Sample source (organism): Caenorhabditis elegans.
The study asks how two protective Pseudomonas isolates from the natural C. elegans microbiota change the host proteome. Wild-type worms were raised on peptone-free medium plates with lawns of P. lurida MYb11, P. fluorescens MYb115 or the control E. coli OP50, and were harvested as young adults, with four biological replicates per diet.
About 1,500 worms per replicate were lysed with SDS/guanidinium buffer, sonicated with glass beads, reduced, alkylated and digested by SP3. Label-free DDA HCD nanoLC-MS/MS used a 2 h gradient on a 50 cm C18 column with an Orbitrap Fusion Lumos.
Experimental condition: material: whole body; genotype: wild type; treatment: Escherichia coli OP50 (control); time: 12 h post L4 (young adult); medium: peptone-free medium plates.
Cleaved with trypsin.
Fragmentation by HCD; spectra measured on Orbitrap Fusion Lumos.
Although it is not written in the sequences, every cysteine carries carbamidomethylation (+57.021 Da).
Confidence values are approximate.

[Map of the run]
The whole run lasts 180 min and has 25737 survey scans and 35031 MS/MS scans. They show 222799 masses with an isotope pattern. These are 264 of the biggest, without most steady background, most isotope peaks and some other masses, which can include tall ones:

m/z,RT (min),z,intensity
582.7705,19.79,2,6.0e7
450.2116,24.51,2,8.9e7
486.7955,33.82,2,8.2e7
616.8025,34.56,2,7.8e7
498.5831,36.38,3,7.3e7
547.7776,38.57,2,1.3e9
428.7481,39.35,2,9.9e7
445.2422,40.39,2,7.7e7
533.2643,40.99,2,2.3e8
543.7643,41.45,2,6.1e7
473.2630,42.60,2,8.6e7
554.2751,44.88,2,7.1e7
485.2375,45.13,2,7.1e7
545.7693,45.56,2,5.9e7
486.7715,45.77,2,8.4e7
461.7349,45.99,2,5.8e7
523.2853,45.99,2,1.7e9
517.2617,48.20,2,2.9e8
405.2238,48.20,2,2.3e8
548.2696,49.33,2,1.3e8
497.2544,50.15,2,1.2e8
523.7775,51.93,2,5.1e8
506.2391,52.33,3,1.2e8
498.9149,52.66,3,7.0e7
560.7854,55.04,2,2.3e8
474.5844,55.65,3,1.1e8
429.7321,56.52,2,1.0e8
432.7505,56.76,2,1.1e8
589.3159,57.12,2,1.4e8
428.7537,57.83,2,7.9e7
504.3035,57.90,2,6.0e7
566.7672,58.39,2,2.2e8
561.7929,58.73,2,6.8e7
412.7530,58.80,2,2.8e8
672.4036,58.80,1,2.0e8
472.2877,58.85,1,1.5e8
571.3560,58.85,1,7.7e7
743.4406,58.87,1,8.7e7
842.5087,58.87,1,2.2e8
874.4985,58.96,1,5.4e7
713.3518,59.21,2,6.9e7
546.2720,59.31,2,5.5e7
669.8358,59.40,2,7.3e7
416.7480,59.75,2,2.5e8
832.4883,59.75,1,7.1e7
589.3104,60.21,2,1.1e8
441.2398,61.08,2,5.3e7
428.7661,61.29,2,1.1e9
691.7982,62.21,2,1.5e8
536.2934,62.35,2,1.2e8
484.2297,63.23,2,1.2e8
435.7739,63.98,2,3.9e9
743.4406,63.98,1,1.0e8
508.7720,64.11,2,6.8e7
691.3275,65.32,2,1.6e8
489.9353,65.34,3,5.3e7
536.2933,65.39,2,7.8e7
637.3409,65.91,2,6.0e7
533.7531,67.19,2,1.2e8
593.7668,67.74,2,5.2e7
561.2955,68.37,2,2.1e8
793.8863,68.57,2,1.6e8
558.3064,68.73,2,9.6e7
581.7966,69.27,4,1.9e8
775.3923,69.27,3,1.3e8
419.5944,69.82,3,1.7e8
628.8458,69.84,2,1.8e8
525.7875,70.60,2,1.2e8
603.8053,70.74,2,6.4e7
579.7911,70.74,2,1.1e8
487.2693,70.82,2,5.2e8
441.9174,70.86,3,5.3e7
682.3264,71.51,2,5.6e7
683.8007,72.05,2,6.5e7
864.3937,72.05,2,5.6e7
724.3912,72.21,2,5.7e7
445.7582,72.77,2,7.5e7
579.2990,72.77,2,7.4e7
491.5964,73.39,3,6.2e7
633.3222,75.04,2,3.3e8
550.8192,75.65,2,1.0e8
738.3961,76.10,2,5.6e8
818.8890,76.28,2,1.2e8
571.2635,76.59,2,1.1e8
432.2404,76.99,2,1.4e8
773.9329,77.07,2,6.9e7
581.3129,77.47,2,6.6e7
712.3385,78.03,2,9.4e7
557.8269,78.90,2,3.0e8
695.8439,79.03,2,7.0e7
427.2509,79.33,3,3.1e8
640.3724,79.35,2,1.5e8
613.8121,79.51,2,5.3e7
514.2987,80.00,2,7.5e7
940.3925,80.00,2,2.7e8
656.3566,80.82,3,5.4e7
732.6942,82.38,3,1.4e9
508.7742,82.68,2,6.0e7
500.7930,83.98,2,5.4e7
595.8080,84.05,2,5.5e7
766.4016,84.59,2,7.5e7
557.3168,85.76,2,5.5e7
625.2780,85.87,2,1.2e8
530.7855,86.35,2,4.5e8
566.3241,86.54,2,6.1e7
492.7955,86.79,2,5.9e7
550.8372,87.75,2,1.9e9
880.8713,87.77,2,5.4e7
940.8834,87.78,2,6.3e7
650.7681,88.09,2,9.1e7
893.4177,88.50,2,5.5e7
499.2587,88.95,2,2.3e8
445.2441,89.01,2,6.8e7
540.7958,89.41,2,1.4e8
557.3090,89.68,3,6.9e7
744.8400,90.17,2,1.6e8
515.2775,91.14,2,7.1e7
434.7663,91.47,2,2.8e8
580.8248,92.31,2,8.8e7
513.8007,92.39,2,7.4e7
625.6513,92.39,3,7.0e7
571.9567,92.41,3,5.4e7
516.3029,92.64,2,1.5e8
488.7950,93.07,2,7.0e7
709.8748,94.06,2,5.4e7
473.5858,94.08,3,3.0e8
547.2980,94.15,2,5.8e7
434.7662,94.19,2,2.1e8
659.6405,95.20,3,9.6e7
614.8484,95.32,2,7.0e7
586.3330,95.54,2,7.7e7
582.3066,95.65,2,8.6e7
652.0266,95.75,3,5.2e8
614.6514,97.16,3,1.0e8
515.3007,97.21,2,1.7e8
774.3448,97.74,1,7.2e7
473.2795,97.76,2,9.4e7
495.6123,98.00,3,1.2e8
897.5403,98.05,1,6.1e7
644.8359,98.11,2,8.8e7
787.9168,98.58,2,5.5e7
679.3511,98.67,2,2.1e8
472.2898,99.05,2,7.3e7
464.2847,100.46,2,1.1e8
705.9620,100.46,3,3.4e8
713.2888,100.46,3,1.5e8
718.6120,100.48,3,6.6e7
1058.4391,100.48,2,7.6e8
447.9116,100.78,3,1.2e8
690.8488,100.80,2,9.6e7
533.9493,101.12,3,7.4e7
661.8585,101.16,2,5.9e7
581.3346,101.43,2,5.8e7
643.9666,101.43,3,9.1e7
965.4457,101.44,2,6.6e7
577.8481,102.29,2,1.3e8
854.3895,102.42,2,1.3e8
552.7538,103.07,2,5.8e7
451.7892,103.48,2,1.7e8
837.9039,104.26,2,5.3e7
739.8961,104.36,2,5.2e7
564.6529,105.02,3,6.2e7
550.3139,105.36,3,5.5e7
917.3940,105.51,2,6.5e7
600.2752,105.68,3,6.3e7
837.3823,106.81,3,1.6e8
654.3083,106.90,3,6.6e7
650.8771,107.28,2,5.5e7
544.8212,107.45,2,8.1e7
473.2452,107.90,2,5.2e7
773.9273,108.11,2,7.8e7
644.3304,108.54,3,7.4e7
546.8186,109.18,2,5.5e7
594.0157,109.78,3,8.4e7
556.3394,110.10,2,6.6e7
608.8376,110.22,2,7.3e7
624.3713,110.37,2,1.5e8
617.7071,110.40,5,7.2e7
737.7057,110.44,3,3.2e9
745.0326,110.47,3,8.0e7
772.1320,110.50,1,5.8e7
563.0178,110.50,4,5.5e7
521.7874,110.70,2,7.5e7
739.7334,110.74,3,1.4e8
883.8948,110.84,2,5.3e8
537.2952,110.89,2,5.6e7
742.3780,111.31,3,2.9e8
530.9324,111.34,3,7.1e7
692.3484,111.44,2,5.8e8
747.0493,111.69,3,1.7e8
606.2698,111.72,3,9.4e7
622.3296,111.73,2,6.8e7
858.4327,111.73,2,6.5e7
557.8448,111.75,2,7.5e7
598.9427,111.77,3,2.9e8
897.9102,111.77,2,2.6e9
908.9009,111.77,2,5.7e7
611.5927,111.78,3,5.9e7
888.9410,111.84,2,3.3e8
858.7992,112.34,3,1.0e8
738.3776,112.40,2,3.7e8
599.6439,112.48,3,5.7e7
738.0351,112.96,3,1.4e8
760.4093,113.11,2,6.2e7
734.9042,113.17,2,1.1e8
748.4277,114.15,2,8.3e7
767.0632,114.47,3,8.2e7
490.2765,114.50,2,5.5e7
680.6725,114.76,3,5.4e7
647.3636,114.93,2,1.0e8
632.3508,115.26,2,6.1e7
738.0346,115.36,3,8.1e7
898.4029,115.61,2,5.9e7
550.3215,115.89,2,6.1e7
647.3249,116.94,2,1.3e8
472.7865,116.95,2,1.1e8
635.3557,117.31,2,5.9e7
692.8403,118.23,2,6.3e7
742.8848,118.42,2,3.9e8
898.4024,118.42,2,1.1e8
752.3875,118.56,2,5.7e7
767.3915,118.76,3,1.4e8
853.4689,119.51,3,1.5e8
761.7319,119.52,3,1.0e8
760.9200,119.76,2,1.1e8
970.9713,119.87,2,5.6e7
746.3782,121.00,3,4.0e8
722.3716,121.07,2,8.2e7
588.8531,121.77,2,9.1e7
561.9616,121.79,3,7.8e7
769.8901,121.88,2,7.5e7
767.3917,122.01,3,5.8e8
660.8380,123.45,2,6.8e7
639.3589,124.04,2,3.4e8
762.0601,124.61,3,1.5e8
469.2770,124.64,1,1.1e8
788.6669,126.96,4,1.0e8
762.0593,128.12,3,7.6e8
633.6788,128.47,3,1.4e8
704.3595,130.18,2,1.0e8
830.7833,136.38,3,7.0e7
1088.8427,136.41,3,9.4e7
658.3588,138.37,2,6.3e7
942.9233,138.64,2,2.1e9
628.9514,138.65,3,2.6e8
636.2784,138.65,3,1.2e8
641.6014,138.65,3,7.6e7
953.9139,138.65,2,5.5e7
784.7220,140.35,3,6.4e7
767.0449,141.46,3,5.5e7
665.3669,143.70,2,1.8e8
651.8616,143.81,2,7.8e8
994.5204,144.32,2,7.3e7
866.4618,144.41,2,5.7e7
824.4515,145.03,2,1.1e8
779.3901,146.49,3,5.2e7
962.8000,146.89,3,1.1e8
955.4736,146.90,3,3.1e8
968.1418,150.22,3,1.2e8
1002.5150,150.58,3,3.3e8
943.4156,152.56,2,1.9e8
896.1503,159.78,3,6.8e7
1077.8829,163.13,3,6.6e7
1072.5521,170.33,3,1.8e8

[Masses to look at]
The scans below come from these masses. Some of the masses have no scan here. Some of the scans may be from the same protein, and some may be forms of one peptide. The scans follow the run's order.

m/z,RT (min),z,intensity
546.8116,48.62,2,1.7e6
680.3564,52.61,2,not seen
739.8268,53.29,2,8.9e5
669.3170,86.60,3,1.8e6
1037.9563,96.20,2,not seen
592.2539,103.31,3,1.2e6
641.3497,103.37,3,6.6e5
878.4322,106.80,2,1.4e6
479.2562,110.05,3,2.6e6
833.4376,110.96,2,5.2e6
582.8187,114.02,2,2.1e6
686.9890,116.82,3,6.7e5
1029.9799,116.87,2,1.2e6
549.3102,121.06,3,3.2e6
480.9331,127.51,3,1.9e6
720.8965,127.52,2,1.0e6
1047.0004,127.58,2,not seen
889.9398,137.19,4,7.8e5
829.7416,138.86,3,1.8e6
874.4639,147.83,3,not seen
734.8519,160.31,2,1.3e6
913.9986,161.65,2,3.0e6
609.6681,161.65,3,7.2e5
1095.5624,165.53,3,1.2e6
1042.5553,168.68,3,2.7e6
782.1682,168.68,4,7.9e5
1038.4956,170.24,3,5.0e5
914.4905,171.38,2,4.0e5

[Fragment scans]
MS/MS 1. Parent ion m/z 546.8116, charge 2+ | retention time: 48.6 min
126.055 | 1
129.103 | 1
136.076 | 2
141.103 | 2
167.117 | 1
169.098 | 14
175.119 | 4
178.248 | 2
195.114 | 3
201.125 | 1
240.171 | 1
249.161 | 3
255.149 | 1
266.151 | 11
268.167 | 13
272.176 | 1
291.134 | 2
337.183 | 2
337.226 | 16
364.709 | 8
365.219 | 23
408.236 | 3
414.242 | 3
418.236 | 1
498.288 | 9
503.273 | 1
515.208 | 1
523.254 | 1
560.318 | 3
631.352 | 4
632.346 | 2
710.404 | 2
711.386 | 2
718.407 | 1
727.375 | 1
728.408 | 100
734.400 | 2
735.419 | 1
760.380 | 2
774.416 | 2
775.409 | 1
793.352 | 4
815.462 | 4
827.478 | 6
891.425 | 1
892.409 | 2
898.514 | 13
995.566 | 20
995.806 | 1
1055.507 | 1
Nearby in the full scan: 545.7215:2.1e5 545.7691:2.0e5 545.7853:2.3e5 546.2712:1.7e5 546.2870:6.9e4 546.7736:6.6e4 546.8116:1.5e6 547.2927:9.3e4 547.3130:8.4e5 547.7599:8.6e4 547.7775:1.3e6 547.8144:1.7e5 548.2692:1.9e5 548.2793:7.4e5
Possible peptides:
* PPAVPAAAATAR: very high, 99%
Source protein: T-complex protein 1 subunit delta (cct-4, P47208)
Annotated peaks:
141.103: internal PA-CO
167.117: a2
169.098: internal PA
175.119: y1
195.114: b2
266.151: b3
268.167: internal PAV
337.226: a4
364.709: y8++
365.219: b4
414.242: y9++
498.288: y11++
560.318: y6
631.352: y7
710.404: y8-H2O
711.386: y8-NH3
728.408: y8
827.478: y9
898.514: y10
995.566: y11

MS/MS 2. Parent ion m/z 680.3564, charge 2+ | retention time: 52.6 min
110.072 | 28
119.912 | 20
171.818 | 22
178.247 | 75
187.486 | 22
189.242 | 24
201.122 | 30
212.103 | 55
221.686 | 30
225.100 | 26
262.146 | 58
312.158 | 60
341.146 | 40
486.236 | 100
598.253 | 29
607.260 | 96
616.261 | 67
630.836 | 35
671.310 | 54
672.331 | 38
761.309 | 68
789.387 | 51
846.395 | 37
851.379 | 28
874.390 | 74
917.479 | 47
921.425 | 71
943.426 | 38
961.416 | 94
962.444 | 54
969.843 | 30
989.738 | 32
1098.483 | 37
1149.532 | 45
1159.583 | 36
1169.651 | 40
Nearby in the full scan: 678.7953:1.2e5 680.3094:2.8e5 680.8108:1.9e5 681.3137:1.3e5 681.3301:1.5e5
Possible peptides: unidentified

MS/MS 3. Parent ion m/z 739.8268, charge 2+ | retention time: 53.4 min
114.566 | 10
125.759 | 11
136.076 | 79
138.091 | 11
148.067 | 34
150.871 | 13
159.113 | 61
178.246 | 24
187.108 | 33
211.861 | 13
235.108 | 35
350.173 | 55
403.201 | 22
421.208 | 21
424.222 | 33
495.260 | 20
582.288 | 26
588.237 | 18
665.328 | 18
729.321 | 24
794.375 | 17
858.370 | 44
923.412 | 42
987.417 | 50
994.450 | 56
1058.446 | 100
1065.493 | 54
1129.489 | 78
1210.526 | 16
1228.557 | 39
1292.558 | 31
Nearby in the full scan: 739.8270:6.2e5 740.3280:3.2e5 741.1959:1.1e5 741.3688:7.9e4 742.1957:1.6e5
Possible peptides:
* SVYAAEEM[Oxidation]SAGGYK: very high, 99%
Source protein: Cysteine-rich protein 1 (mlp-1, H2KZV8)
Annotated peaks:
136.076: immonium Y
159.113: a2
187.108: b2
235.108: internal YA
350.173: b3
403.201: b4-H2O
421.208: b4
424.222: y4
495.260: y5
582.288: y6
665.328: y7-CH4SO
729.321: y7
794.375: y8-CH4SO
858.370: y8
923.412: y9-CH4SO
987.417: y9
994.450: y10-CH4SO
1058.446: y10
1065.493: y11-CH4SO
1129.489: y11
1228.557: y12-CH4SO
1292.558: y12

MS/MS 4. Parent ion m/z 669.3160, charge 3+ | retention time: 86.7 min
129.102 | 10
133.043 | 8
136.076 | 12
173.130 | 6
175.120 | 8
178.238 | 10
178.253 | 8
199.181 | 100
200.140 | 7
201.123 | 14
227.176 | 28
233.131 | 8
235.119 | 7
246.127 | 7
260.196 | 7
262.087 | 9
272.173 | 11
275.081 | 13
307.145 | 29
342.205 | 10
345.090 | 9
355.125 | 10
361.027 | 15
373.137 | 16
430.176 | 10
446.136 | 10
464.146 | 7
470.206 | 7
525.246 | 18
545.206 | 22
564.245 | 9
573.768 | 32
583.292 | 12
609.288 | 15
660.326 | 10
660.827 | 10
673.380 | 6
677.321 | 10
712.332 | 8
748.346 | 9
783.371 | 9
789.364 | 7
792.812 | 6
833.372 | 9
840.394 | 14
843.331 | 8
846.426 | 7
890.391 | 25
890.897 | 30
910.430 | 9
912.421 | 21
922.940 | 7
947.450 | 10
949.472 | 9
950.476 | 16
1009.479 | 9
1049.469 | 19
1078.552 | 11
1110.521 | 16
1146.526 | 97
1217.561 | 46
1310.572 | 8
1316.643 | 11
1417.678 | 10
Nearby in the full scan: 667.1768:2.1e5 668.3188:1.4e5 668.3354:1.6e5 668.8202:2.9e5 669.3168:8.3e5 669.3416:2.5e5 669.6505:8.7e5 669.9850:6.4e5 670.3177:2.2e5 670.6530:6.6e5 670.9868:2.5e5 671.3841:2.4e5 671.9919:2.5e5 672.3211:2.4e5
Possible peptides:
* LLDSCTVAPHEAELYCK: very high, 99%
Source protein: Cysteine-rich protein 1 (mlp-1, H2KZV8)
Annotated peaks:
129.102: y1-H2O
133.043: immonium C(cam)
136.076: immonium Y
173.130: internal TV-CO
199.181: a2
201.123: internal TV
227.176: b2
235.119: internal PH
262.087: internal CT
307.145: y2
342.205: b3
464.146: internal DSCT
470.206: y3
525.246: y8++
564.245: internal PHEAE
573.768: y9++
583.292: y4
609.288: y10++
712.332: y5
783.371: y6
789.364: y13++
890.391: y15++
890.897: y15++ M+1
912.421: y7
1049.469: y8
1146.526: y9
1217.561: y10
1316.643: y11
1417.678: y12

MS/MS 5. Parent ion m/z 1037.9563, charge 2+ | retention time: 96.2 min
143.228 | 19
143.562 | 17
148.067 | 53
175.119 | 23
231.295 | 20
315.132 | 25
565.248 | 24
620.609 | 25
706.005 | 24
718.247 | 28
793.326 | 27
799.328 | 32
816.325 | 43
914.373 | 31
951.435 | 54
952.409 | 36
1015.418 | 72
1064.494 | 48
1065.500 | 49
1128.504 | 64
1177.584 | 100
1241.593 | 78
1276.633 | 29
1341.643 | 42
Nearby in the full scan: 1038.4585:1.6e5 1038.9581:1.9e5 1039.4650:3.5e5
Possible peptides:
* TDM[Oxidation]ENQVIITDYAQM[Oxidation]DR: high, 90%
Source protein: T-complex protein 1 subunit delta (cct-4, P47208)
Annotated peaks:
175.119: y1
565.248: y4
718.247: b6-NH3
816.325: b7-H2O
914.373: y7
1015.418: y8
1128.504: y9
1177.584: y10-CH4SO
1241.593: y10

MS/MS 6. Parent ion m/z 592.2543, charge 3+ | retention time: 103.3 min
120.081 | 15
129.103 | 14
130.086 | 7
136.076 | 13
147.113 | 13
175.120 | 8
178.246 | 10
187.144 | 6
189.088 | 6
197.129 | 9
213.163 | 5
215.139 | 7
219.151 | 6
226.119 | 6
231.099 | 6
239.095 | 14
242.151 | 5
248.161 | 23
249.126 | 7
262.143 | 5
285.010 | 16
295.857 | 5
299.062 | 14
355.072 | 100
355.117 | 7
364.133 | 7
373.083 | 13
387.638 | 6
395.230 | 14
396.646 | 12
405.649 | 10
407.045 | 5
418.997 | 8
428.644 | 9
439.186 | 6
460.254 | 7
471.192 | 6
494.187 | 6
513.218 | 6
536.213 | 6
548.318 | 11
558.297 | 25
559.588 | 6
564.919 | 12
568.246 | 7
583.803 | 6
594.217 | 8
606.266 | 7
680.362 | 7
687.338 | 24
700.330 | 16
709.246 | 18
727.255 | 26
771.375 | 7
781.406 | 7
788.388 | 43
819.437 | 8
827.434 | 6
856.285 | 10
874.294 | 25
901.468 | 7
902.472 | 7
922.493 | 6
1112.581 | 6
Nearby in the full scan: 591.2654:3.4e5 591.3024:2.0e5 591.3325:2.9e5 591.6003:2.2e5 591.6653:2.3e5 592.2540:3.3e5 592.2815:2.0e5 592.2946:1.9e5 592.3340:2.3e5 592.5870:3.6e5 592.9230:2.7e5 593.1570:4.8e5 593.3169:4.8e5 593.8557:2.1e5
Possible peptides:
* EDHTEDM[Oxidation]LTEYFTK: very high, 99%
Source protein: Heterogeneous nuclear ribonucleoprotein A1 (hrpa-1, Q22037)
Annotated peaks:
120.081: immonium F
129.103: y1-H2O
130.086: y1-NH3
136.076: immonium Y
147.113: y1
248.161: y2
364.133: b6++
395.230: y3
428.644: b7-H2O++
494.187: b8++
558.297: y4
594.217: b5-H2O
687.338: y5
709.246: b6-H2O
727.255: b6
788.388: y6
856.285: b7-H2O
874.294: b7
901.468: y7
902.472: y7 M+1

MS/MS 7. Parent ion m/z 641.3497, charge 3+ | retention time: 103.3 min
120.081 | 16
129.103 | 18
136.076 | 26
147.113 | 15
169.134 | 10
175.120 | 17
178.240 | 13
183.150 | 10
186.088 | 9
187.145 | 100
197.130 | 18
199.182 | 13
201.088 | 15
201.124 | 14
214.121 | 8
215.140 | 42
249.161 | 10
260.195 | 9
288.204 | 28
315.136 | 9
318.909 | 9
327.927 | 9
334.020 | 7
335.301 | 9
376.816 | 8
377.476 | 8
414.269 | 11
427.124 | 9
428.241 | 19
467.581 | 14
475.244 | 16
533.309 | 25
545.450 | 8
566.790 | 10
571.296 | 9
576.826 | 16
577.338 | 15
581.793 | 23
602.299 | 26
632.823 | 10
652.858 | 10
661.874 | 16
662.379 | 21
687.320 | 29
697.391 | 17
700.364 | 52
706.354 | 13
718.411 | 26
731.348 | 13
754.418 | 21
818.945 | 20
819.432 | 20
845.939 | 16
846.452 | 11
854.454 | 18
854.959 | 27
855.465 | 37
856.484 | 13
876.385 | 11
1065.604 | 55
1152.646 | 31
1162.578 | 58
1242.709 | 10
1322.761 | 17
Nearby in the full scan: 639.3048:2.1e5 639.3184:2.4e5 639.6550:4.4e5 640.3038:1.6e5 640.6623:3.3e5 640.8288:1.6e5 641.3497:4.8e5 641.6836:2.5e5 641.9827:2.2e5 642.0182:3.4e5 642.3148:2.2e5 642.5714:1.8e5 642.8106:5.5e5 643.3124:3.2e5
Possible peptides:
* TLAENAGLSPIHTVTELR: very high, 99%
Source protein: T-complex protein 1 subunit delta (cct-4, P47208)
Annotated peaks:
175.120: y1
186.088: internal NA
187.145: a2
197.130: b2-H2O
201.088: internal AE
201.124: internal LS
215.140: b2
288.204: y2
428.241: y7++
533.309: y9++
576.826: y10++
661.874: y12++
662.379: y12++ M+1
697.391: y13++
718.411: y6
754.418: y14++
818.945: y15++
845.939: y16-NH3++
854.454: y16++
854.959: y16++ M+1
855.465: y7
1065.604: y9
1152.646: y10
1322.761: y12

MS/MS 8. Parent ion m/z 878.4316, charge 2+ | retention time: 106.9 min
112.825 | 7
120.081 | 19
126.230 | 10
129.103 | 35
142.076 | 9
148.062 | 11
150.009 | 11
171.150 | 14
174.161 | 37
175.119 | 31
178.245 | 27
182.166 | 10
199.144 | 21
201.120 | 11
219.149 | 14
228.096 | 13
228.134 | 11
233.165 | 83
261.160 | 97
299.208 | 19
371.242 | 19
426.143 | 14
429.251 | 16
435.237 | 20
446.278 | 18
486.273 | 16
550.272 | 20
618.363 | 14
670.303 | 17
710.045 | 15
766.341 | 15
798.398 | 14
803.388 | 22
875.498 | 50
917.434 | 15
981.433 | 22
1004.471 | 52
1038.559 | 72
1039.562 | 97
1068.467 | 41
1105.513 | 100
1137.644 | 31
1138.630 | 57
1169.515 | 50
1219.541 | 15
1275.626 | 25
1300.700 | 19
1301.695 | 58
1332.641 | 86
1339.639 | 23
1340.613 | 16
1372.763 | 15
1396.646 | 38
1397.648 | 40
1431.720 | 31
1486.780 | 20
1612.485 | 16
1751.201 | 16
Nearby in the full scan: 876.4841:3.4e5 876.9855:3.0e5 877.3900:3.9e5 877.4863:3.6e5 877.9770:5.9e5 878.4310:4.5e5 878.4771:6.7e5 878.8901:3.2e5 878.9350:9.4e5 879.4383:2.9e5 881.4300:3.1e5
Possible peptides:
* IFVGGLTSNTTDDLM[Oxidation]R: very high, 99%
Source protein: Heterogeneous nuclear ribonucleoprotein A1 (hrpa-1, Q22037)
Annotated peaks:
120.081: immonium F
175.119: y1
228.134: internal GGL
233.165: a2
261.160: b2
371.242: y3-CH4SO
435.237: y3
550.272: y4
766.341: y6
803.388: y7-CH4SO
917.434: y8-CH4SO
981.433: y8
1004.471: y9-CH4SO
1068.467: y9
1105.513: y10-CH4SO
1169.515: y10
1275.626: y12-CH4SO
1332.641: y13-CH4SO
1396.646: y13
1397.648: y13 M+1
1431.720: y14-CH4SO

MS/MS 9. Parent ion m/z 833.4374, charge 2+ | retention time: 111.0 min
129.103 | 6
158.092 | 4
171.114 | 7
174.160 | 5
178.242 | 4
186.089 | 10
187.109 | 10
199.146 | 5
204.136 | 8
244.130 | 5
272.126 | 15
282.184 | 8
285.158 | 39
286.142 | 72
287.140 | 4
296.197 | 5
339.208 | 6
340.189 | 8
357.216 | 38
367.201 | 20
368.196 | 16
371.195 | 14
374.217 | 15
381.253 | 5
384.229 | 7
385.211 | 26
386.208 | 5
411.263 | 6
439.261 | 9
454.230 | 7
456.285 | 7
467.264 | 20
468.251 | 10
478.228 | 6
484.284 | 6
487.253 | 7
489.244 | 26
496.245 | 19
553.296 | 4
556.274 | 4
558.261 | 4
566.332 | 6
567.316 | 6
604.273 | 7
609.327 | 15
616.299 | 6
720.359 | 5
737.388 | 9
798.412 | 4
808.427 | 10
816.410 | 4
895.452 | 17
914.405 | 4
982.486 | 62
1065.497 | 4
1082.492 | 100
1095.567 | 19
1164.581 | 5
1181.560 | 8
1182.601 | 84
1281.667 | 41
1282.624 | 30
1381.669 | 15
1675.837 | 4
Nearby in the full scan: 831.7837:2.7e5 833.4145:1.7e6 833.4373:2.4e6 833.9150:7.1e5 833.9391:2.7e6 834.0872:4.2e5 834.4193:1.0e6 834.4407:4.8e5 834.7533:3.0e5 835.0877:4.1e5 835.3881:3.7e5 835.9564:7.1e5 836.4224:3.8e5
Possible peptides:
* LGDVVSISSAQLEYGK: very high, 99%
Source protein: Transitional endoplasmic reticulum ATPase homolog 2 (cdc-48.2, P54812)
Annotated peaks:
129.103: y1-H2O
171.114: b2
187.109: y2-NH3
199.146: internal VV
204.136: y2
272.126: internal GDV
286.142: b3
357.216: a4
367.201: y3
371.195: internal QLE
385.211: b4
456.285: a5
478.228: y4-H2O
484.284: b5
496.245: y4
553.296: b6-H2O
609.327: y5
720.359: y6-NH3
737.388: y6
808.427: y7
895.452: y8
982.486: y9
1095.567: y10
1164.581: y11-H2O
1182.601: y11
1281.667: y12

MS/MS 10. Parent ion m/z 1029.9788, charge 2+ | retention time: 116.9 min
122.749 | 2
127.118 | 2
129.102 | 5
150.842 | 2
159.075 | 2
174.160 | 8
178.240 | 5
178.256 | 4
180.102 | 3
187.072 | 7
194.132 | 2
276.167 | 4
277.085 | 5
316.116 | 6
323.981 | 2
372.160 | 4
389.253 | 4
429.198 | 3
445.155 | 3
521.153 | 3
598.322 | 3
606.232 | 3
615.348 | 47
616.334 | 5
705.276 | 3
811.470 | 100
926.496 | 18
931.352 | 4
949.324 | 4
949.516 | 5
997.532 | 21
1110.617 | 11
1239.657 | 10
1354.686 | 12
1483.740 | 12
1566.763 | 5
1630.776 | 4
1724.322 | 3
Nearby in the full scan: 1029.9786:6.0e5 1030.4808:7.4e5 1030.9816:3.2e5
Possible peptides:
* GEELM[Oxidation]EDELADPVPEITR: very high, 99%
Source protein: Transitional endoplasmic reticulum ATPase homolog 2 (cdc-48.2, P54812)
Annotated peaks:
159.075: a2
187.072: b2
276.167: y2
277.085: internal M[Oxidation]E
316.116: b3
389.253: y3
429.198: b4
521.153: internal M[Oxidation]EDE
598.322: y5-NH3
615.348: y5
705.276: b6
811.470: y7
926.496: y8
997.532: y9
1110.617: y10
1239.657: y11
1354.686: y12
1483.740: y13
1566.763: y14-CH4SO
1630.776: y14

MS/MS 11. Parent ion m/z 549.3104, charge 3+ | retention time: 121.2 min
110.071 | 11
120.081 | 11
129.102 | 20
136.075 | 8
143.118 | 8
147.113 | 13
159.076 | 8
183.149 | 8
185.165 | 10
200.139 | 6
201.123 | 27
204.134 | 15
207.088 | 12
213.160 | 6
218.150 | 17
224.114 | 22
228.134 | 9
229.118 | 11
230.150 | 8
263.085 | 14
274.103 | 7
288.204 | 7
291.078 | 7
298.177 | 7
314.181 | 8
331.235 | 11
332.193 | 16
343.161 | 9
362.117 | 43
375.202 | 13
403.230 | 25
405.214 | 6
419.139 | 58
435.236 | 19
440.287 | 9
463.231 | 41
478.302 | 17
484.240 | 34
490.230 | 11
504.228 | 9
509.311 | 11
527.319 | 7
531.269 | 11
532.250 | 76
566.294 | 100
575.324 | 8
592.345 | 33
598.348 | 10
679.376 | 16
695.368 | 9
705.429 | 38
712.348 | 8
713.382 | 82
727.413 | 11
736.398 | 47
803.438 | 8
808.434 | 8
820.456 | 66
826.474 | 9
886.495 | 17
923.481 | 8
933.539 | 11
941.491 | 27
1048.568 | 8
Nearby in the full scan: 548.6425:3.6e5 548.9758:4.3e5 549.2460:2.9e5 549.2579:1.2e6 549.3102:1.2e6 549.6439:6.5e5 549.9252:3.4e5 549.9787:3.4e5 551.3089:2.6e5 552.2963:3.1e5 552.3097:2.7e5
Possible peptides:
* KTPLSADLDLNFLAK: very high, 99%
Source protein: Transitional endoplasmic reticulum ATPase homolog 2 (cdc-48.2, P54812)
Annotated peaks:
120.081: immonium F
129.102: y1-H2O
147.113: y1
200.139: y2-H2O
201.123: y2-NH3
218.150: y2
230.150: b2
274.103: internal SAD
298.177: internal PLS
331.235: y3
343.161: internal DLN
375.202: internal LNF
440.287: b4
478.302: y4
484.240: internal PLSAD
490.230: internal DLNF
509.311: b5-H2O
527.319: b5
575.324: y5-NH3
592.345: y5
695.368: b7-H2O
705.429: y6
713.382: b7
820.456: y7
923.481: b9-H2O
933.539: y8
941.491: b9
1048.568: y9

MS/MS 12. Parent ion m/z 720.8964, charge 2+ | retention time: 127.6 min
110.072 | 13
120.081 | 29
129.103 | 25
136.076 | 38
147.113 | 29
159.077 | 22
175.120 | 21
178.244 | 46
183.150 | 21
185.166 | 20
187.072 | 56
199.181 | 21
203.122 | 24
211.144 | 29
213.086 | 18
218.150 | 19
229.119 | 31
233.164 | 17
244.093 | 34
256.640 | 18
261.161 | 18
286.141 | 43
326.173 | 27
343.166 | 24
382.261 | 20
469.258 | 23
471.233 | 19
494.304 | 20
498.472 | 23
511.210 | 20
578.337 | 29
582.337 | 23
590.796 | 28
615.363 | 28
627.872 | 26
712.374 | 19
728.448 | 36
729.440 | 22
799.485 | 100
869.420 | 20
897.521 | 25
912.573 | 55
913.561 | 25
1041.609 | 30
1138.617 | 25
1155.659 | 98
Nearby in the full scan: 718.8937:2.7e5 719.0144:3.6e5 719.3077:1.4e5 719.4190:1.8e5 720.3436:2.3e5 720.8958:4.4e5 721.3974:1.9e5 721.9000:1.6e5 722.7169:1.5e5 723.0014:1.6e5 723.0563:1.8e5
Possible peptides:
* DAVNELALHFLAK: very high, 99%
Source protein: T-complex protein 1 subunit delta (cct-4, P47208)
Annotated peaks:
110.072: immonium H
120.081: immonium F
129.103: y1-H2O
147.113: y1
159.077: a2
187.072: b2
218.150: y2
233.164: internal FL-CO
244.093: internal NE
261.161: internal FL
286.141: b3
469.258: internal ALHF
511.210: b5-H2O
578.337: y10++
615.363: y5
627.872: y11++
712.374: p-NH3++
728.448: y6
799.485: y7
912.573: y8
1041.609: y9
1138.617: y10-NH3
1155.659: y10

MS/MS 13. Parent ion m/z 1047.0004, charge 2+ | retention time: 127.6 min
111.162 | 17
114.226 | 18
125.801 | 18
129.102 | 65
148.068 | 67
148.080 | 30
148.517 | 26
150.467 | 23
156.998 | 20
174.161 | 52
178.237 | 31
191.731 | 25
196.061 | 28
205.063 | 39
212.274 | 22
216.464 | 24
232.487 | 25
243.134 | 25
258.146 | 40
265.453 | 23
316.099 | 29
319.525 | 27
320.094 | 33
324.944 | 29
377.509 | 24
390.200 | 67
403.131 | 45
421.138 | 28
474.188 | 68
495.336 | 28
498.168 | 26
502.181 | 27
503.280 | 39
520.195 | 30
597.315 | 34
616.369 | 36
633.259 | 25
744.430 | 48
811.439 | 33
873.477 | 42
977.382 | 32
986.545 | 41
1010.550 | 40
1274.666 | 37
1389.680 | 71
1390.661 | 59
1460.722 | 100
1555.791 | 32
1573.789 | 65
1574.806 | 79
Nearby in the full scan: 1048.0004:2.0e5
Possible peptides:
* M[Oxidation]GDTVEESELIEGALIDQK: very high, 99%
Source protein: T-complex protein 1 subunit delta (cct-4, P47208)
Annotated peaks:
129.102: y1-H2O
205.063: b2
258.146: y2-NH3
320.094: b3
390.200: y3
403.131: b4-H2O
421.138: b4
503.280: y4
616.369: y5
744.430: y7
873.477: y8
986.545: y9
1555.791: y14-H2O
1573.789: y14
1574.806: y14 M+1

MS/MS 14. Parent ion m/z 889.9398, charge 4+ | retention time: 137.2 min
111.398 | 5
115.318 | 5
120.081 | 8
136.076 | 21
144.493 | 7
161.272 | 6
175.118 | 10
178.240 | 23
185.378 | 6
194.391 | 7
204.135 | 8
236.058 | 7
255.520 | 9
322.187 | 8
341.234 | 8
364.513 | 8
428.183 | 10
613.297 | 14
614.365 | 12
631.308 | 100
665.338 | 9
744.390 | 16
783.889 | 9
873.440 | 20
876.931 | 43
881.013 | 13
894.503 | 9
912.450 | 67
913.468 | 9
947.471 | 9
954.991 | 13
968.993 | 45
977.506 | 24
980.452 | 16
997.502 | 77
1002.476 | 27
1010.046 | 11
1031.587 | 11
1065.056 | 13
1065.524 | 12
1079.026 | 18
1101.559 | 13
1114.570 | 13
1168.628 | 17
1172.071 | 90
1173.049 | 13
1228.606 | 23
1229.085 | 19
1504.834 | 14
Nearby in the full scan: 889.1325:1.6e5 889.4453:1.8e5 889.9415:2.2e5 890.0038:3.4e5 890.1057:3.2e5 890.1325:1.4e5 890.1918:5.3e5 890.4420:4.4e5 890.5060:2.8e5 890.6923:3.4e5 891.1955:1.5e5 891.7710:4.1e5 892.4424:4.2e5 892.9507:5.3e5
Possible peptides:
* ILGCRPVASVDHFNADALGYADLVEEIPTGGDGK: high, 90%
Source protein: T-complex protein 1 subunit delta (cct-4, P47208)
Annotated peaks:
120.081: immonium F
136.076: immonium Y
204.135: y2
613.297: y7-H2O
631.308: y7
665.338: y13++
744.390: y8
783.889: b14++
873.440: y9
876.931: b16++
912.450: b17++
968.993: b18++
997.502: b19++
1002.476: y10
1079.026: b20++
1101.559: y11
1114.570: b21++
1168.628: b11
1172.071: b22++
1228.606: b23++

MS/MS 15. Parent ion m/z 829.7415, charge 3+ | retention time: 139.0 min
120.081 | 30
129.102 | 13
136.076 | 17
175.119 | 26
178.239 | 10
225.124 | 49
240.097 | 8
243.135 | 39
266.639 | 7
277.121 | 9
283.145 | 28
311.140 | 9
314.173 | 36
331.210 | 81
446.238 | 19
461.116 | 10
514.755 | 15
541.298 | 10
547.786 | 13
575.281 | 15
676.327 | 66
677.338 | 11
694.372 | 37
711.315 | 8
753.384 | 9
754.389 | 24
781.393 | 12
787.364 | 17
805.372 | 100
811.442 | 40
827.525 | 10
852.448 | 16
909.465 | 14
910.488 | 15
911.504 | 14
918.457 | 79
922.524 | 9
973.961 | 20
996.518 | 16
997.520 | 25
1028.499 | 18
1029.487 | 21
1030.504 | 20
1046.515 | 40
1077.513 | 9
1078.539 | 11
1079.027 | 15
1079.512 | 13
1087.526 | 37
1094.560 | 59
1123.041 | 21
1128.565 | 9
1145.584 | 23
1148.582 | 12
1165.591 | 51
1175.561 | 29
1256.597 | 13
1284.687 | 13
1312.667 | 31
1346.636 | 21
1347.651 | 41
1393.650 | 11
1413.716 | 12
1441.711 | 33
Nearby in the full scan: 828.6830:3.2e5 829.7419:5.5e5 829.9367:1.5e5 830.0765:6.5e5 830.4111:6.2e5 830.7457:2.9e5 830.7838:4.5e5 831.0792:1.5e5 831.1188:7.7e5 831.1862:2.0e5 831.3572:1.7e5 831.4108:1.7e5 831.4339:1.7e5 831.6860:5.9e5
Possible peptides:
* [Acetyl]-SIANLNRPADAFEQLETEDGVR: very high, 99%
Source protein: SUI1 domain-containing protein (eif-1, Q967F1)
Annotated peaks:
120.081: immonium F
175.119: y1
225.124: b2-H2O
243.135: b2
277.121: internal FE
314.173: b3
331.210: y3
446.238: y4
514.755: y9-H2O++
541.298: b5
547.786: b10++
575.281: y5
676.327: y6
787.364: y7-H2O
805.372: y7
811.442: b7
918.457: y8
973.961: y17++
1028.499: y9-H2O
1029.487: y9-NH3
1030.504: y18++
1046.515: y9
1078.539: y19-H2O++
1079.027: b19++
1087.526: y19++
1094.560: b10
1123.041: y20++
1148.582: b11-NH3
1165.591: b11
1175.561: y10
1312.667: b12
1393.650: y12
1413.716: a13
1441.711: b13

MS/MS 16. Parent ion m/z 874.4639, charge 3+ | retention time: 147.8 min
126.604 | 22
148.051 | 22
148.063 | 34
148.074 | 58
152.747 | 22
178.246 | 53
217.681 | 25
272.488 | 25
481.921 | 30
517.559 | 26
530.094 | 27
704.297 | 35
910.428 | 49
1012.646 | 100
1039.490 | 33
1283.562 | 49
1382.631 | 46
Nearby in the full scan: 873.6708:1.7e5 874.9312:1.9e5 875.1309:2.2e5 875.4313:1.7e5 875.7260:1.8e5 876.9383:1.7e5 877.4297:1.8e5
Possible peptides:
* KGYVTDM[Oxidation]VEEDVVQPLLVTASAIK: low, 60%
* anything else: low, 40%
Source protein: T-complex protein 1 subunit delta (cct-4, P47208), if the peptide is right
Annotated peaks:
1012.646: y10
1039.490: b9
1283.562: b11
1382.631: b12

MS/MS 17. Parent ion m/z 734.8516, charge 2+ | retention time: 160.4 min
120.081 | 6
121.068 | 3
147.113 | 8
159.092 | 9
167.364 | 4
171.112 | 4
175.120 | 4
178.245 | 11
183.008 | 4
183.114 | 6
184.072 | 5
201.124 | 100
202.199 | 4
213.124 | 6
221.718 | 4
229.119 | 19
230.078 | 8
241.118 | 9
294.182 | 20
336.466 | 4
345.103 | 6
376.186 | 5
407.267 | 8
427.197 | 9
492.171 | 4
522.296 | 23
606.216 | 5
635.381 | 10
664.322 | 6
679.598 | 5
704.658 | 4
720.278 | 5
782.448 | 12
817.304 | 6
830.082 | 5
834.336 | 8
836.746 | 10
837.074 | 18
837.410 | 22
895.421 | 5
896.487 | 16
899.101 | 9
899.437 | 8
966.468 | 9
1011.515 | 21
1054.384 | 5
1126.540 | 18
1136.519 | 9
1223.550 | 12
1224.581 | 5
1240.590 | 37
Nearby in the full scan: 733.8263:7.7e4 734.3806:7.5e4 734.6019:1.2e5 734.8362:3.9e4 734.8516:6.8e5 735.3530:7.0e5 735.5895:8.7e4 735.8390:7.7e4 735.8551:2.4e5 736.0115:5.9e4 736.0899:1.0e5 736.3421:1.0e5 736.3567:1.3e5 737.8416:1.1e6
Possible peptides:
* DINDDNFLDIFK: very high, 99%
Source protein: Flocculation protein FLO11 (CELE_ZK84.1, Q23635)
Annotated peaks:
120.081: immonium F
147.113: y1
201.124: a2
229.119: b2
230.078: internal ND
294.182: y2
345.103: internal NDD
376.186: internal FLD
407.267: y3
492.171: internal DDNF
522.296: y4
635.381: y5
782.448: y6
817.304: b7-NH3
834.336: b7
896.487: y7
1011.515: y8
1126.540: y9
1223.550: y10-NH3
1240.590: y10

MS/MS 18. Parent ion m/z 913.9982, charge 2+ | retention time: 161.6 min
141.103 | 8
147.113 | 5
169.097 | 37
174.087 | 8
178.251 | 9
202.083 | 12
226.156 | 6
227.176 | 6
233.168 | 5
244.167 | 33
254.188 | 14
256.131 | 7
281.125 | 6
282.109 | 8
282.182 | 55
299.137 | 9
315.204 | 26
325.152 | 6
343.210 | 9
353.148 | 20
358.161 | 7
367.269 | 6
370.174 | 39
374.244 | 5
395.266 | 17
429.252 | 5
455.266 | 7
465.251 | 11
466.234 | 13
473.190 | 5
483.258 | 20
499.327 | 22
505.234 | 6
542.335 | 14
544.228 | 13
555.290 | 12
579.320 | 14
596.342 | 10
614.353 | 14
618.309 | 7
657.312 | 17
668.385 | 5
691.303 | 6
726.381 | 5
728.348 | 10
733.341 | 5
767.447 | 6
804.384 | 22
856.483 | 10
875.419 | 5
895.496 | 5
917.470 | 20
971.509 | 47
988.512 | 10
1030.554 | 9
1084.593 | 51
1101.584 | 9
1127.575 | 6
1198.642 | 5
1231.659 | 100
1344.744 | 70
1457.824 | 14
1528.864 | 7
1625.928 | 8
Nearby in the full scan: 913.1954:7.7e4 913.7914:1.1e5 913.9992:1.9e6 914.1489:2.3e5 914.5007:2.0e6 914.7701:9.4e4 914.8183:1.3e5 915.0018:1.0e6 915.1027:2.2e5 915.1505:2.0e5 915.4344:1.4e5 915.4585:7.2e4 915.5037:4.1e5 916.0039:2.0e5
Possible peptides:
* NSPAILFIDEIDAIAPK: very high, 99%
Source protein: Transitional endoplasmic reticulum ATPase homolog 2 (cdc-48.2, P54812)
Annotated peaks:
141.103: internal PA-CO
147.113: y1
169.097: internal PA
174.087: a2
202.083: b2
226.156: y2-H2O
227.176: internal IL
244.167: y2
256.131: internal SPA
281.125: b3-H2O
282.109: b3-NH3
282.182: internal PAI
299.137: b3
315.204: y3
353.148: b4-NH3
358.161: internal IDE
370.174: b4
374.244: internal ILF
395.266: internal PAIL
455.266: a5
465.251: b5-H2O
466.234: b5-NH3
473.190: internal DEID
483.258: b5
499.327: y5
505.234: internal FIDE
542.335: internal PAILF
579.320: b6-NH3
596.342: b6
614.353: y6
726.381: b7-NH3
1084.593: y10
1231.659: y11
1344.744: y12
1457.824: y13
1528.864: y14
1625.928: y15

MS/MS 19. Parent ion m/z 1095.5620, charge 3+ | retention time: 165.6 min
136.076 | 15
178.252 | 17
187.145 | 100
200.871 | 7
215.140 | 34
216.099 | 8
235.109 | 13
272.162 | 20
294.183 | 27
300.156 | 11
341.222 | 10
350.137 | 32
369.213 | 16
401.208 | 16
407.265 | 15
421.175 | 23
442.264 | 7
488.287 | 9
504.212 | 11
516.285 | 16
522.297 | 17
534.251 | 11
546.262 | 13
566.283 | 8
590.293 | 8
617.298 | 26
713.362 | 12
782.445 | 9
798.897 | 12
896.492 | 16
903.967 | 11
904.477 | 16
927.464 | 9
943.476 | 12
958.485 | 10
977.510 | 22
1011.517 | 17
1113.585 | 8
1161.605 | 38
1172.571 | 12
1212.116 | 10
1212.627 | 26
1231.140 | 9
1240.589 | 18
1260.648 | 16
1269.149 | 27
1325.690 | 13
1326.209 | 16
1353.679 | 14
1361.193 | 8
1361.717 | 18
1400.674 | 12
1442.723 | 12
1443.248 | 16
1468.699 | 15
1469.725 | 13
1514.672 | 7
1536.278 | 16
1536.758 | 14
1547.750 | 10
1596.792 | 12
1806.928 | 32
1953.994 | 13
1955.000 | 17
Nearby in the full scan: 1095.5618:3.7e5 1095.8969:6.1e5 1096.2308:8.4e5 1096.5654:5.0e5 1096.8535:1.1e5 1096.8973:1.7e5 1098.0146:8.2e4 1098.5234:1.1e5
Against scan 17, the neutral mass is about 1815.98 Da heavier. Shared peaks include that scan's y2, y3, y4, y6, y7, y8 and y10.
Possible peptides:
* TIGEYAINTPTGIFPIKDINDDNFLDIFK: very high, 99%
Source protein: Flocculation protein FLO11 (CELE_ZK84.1, Q23635)
Annotated peaks:
136.076: immonium Y
187.145: a2
215.140: b2
216.099: internal NT
235.109: internal YA
272.162: b3
294.183: y2
300.156: internal IGE
350.137: internal GEY
369.213: internal PTGI
401.208: b4
407.265: y3
421.175: internal GEYA
516.285: internal PTGIF
522.297: y4
546.262: b5-H2O
617.298: b6-H2O
782.445: y6
798.897: y13++
896.492: y7
903.967: y15++
904.477: y15++ M+1
977.510: y16++
1011.517: y8
1161.605: y20++
1212.116: y21++
1212.627: y21++ M+1
1240.589: y10
1260.648: y22-NH3++
1269.149: y22++
1325.690: y23++
1353.679: y11
1361.193: y24++
1442.723: y25++
1468.699: y12
1596.792: y13
1806.928: y15
1953.994: y16
1955.000: y16 M+1

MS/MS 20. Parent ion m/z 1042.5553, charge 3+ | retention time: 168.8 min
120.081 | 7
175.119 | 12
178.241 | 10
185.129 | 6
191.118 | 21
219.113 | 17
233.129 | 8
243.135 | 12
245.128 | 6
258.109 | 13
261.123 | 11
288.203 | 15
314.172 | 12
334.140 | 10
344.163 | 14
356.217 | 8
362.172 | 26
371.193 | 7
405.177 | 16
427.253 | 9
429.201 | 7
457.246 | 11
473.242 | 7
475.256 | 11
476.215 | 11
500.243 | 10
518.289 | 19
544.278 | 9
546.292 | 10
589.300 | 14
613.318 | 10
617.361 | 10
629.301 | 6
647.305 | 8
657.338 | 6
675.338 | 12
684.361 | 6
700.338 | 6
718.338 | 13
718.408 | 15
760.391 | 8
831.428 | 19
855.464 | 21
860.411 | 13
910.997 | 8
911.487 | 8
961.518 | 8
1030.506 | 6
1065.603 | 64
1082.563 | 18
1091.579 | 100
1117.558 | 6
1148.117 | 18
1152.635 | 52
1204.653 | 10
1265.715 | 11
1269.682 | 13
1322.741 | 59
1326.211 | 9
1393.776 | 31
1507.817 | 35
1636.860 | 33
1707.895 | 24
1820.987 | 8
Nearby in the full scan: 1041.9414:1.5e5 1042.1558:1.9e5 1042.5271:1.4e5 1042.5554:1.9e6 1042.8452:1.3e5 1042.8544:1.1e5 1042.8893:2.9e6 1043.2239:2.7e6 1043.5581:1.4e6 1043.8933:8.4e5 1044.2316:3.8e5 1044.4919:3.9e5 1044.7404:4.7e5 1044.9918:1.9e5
Against scan 7, the neutral mass is about 1203.62 Da heavier. The peaks in common include that scan's y1, y2, y6, y7, y9, y10 and y12.
Possible peptides:
* AFADALELIPYTLAENAGLSPIHTVTELR: very high, 99%
Source protein: T-complex protein 1 subunit delta (cct-4, P47208)
Annotated peaks:
120.081: immonium F
175.119: y1
185.129: internal AL
191.118: a2
219.113: b2
233.129: internal PY-CO
243.135: internal LE
258.109: internal ADA
261.123: internal PY
288.203: y2
314.172: internal ALE
334.140: internal FAD
344.163: internal PYT-H2O
356.217: internal LEL
362.172: internal PYT
371.193: internal ADAL
405.177: b4
427.253: internal ALEL
475.256: internal IPYT
476.215: b5
518.289: y4
546.292: internal PYTLA
589.300: b6
617.361: y5
675.338: internal PYTLAE
718.338: b7
718.408: y6
831.428: b8
855.464: y7
910.997: y17++
961.518: y18++
1065.603: y9
1082.563: y20-H2O++
1091.579: y20++
1148.117: y21++
1152.635: y10
1204.653: y22++
1265.715: y11
1322.741: y12
1393.776: y13
1507.817: y14
1636.860: y15
1707.895: y16
1820.987: y17

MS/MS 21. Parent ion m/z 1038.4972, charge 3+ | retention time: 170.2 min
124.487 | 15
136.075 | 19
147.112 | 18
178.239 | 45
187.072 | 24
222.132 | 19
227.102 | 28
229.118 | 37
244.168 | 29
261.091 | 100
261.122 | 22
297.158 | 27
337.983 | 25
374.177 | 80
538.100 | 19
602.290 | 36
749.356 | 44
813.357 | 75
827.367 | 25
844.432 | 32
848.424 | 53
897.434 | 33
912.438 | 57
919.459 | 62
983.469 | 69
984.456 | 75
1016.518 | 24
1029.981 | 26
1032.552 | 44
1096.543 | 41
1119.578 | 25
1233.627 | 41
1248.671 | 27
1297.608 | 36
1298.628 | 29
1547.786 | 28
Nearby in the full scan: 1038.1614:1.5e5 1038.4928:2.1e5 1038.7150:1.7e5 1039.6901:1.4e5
Possible peptides:
* MELIDLEDDTIDAEVLNSLAVTM[Oxidation]ENFR at M+1: high, 90%
Source protein: Transitional endoplasmic reticulum ATPase homolog 2 (cdc-48.2, P54812)
Annotated peaks:
261.091: b2
374.177: b3
602.290: b5
813.357: y6
844.432: b7
912.438: y7
983.469: y8
1032.552: y9-CH4SO
1096.543: y9
1119.578: y10-CH4SO
1233.627: y11-CH4SO
1297.608: y11

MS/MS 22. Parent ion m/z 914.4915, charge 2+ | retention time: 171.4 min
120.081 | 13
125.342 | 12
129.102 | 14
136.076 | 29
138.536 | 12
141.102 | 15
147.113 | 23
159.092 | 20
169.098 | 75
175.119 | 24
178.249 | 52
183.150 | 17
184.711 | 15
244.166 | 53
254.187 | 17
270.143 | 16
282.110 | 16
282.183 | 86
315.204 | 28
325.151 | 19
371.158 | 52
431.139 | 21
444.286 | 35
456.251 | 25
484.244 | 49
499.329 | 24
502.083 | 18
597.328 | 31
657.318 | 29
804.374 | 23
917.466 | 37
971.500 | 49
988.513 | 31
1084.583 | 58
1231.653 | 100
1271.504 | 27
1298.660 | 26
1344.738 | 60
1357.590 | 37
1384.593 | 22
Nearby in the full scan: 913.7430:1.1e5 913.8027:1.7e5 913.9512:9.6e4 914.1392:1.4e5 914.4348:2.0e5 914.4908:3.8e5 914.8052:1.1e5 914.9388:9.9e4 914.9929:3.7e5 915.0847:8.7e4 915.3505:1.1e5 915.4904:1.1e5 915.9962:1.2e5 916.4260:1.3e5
Relative to scan 18, the neutral mass is about 0.99 Da heavier. Recurring here: scan 18's y1, y2, y3, y5, y10, y11 and y12. Moved by the same mass: scan 18's b4 to 371.158, b5 to 484.244, b6 to 597.328.
Possible peptides:
* N[Deamidated]SPAILFIDEIDAIAPK: very high, 98%
Source protein: Transitional endoplasmic reticulum ATPase homolog 2 (cdc-48.2, P54812)
Annotated peaks:
120.081: immonium F
129.102: y1-H2O
141.102: internal PA-CO
147.113: y1
169.098: internal PA
244.166: y2
282.110: b3-H2O
282.183: internal PAI
315.204: y3
371.158: b4
484.244: b5
499.329: y5
597.328: b6
971.500: y9
1084.583: y10
1231.653: y11
1344.738: y12

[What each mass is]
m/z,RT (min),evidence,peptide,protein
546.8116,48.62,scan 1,PPAVPAAAATAR,cct-4
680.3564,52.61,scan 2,unlabelled,-
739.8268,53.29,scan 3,SVYAAEEM[Oxidation]SAGGYK,mlp-1
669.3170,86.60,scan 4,LLDSCTVAPHEAELYCK,mlp-1
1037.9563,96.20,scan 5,TDM[Oxidation]ENQVIITDYAQM[Oxidation]DR,cct-4
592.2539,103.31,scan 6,EDHTEDM[Oxidation]LTEYFTK,hrpa-1
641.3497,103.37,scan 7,TLAENAGLSPIHTVTELR,cct-4
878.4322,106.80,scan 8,IFVGGLTSNTTDDLM[Oxidation]R,hrpa-1
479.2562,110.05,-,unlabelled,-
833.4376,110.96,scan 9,LGDVVSISSAQLEYGK,cdc-48.2
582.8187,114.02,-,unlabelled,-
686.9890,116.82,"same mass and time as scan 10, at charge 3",GEELM[Oxidation]EDELADPVPEITR,cdc-48.2
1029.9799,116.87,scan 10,GEELM[Oxidation]EDELADPVPEITR,cdc-48.2
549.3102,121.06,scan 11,KTPLSADLDLNFLAK,cdc-48.2
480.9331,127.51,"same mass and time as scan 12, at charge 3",DAVNELALHFLAK,cct-4
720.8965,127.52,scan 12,DAVNELALHFLAK,cct-4
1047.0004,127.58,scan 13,M[Oxidation]GDTVEESELIEGALIDQK,cct-4
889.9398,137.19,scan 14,ILGCRPVASVDHFNADALGYADLVEEIPTGGDGK,cct-4
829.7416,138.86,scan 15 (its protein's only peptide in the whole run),[Acetyl]-SIANLNRPADAFEQLETEDGVR,eif-1 (rests on one peptide)
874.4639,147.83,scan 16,KGYVTDM[Oxidation]VEEDVVQPLLVTASAIK (uncertain),"cct-4, if the peptide is right"
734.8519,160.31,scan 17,DINDDNFLDIFK,Flocculation protein FLO11 (Q23635)
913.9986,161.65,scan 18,NSPAILFIDEIDAIAPK,cdc-48.2
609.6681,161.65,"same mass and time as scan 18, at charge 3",NSPAILFIDEIDAIAPK,cdc-48.2
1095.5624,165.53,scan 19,TIGEYAINTPTGIFPIKDINDDNFLDIFK,Flocculation protein FLO11 (Q23635)
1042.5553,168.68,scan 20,AFADALELIPYTLAENAGLSPIHTVTELR,cct-4
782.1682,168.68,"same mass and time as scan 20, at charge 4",AFADALELIPYTLAENAGLSPIHTVTELR,cct-4
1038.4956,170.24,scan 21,MELIDLEDDTIDAEVLNSLAVTM[Oxidation]ENFR at M+1,cdc-48.2
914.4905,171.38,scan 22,N[Deamidated]SPAILFIDEIDAIAPK,cdc-48.2

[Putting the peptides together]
- Scans 1, 5, 7, 12, 13, 14 and 20: 7 peptides of T-complex protein 1 subunit delta (cct-4, P47208). These scans cover residues 2-13, 213-231, 258-274, 307-319, 339-372 and 453-481 of its 540 residues. Scan 16 may belong here too.
- Scans 3 and 4: 2 peptides of Cysteine-rich protein 1 (mlp-1, H2KZV8). These scans cover residues 17-30 and 44-60 of its 113 residues.
- Scans 6 and 8: 2 peptides of Heterogeneous nuclear ribonucleoprotein A1 (hrpa-1, Q22037). These scans cover residues 25-40 and 123-136 of its 346 residues.
- Scans 9, 10, 11, 18, 21 and 22: 5 peptides of Transitional endoplasmic reticulum ATPase homolog 2 (cdc-48.2, P54812). These scans cover residues 102-117, 301-317, 432-458, 668-682 and 725-742 of its 810 residues.
- Scans 17 and 19: 2 peptides of Flocculation protein FLO11 (CELE_ZK84.1, Q23635). These scans cover residues 37-65 of its 801 residues.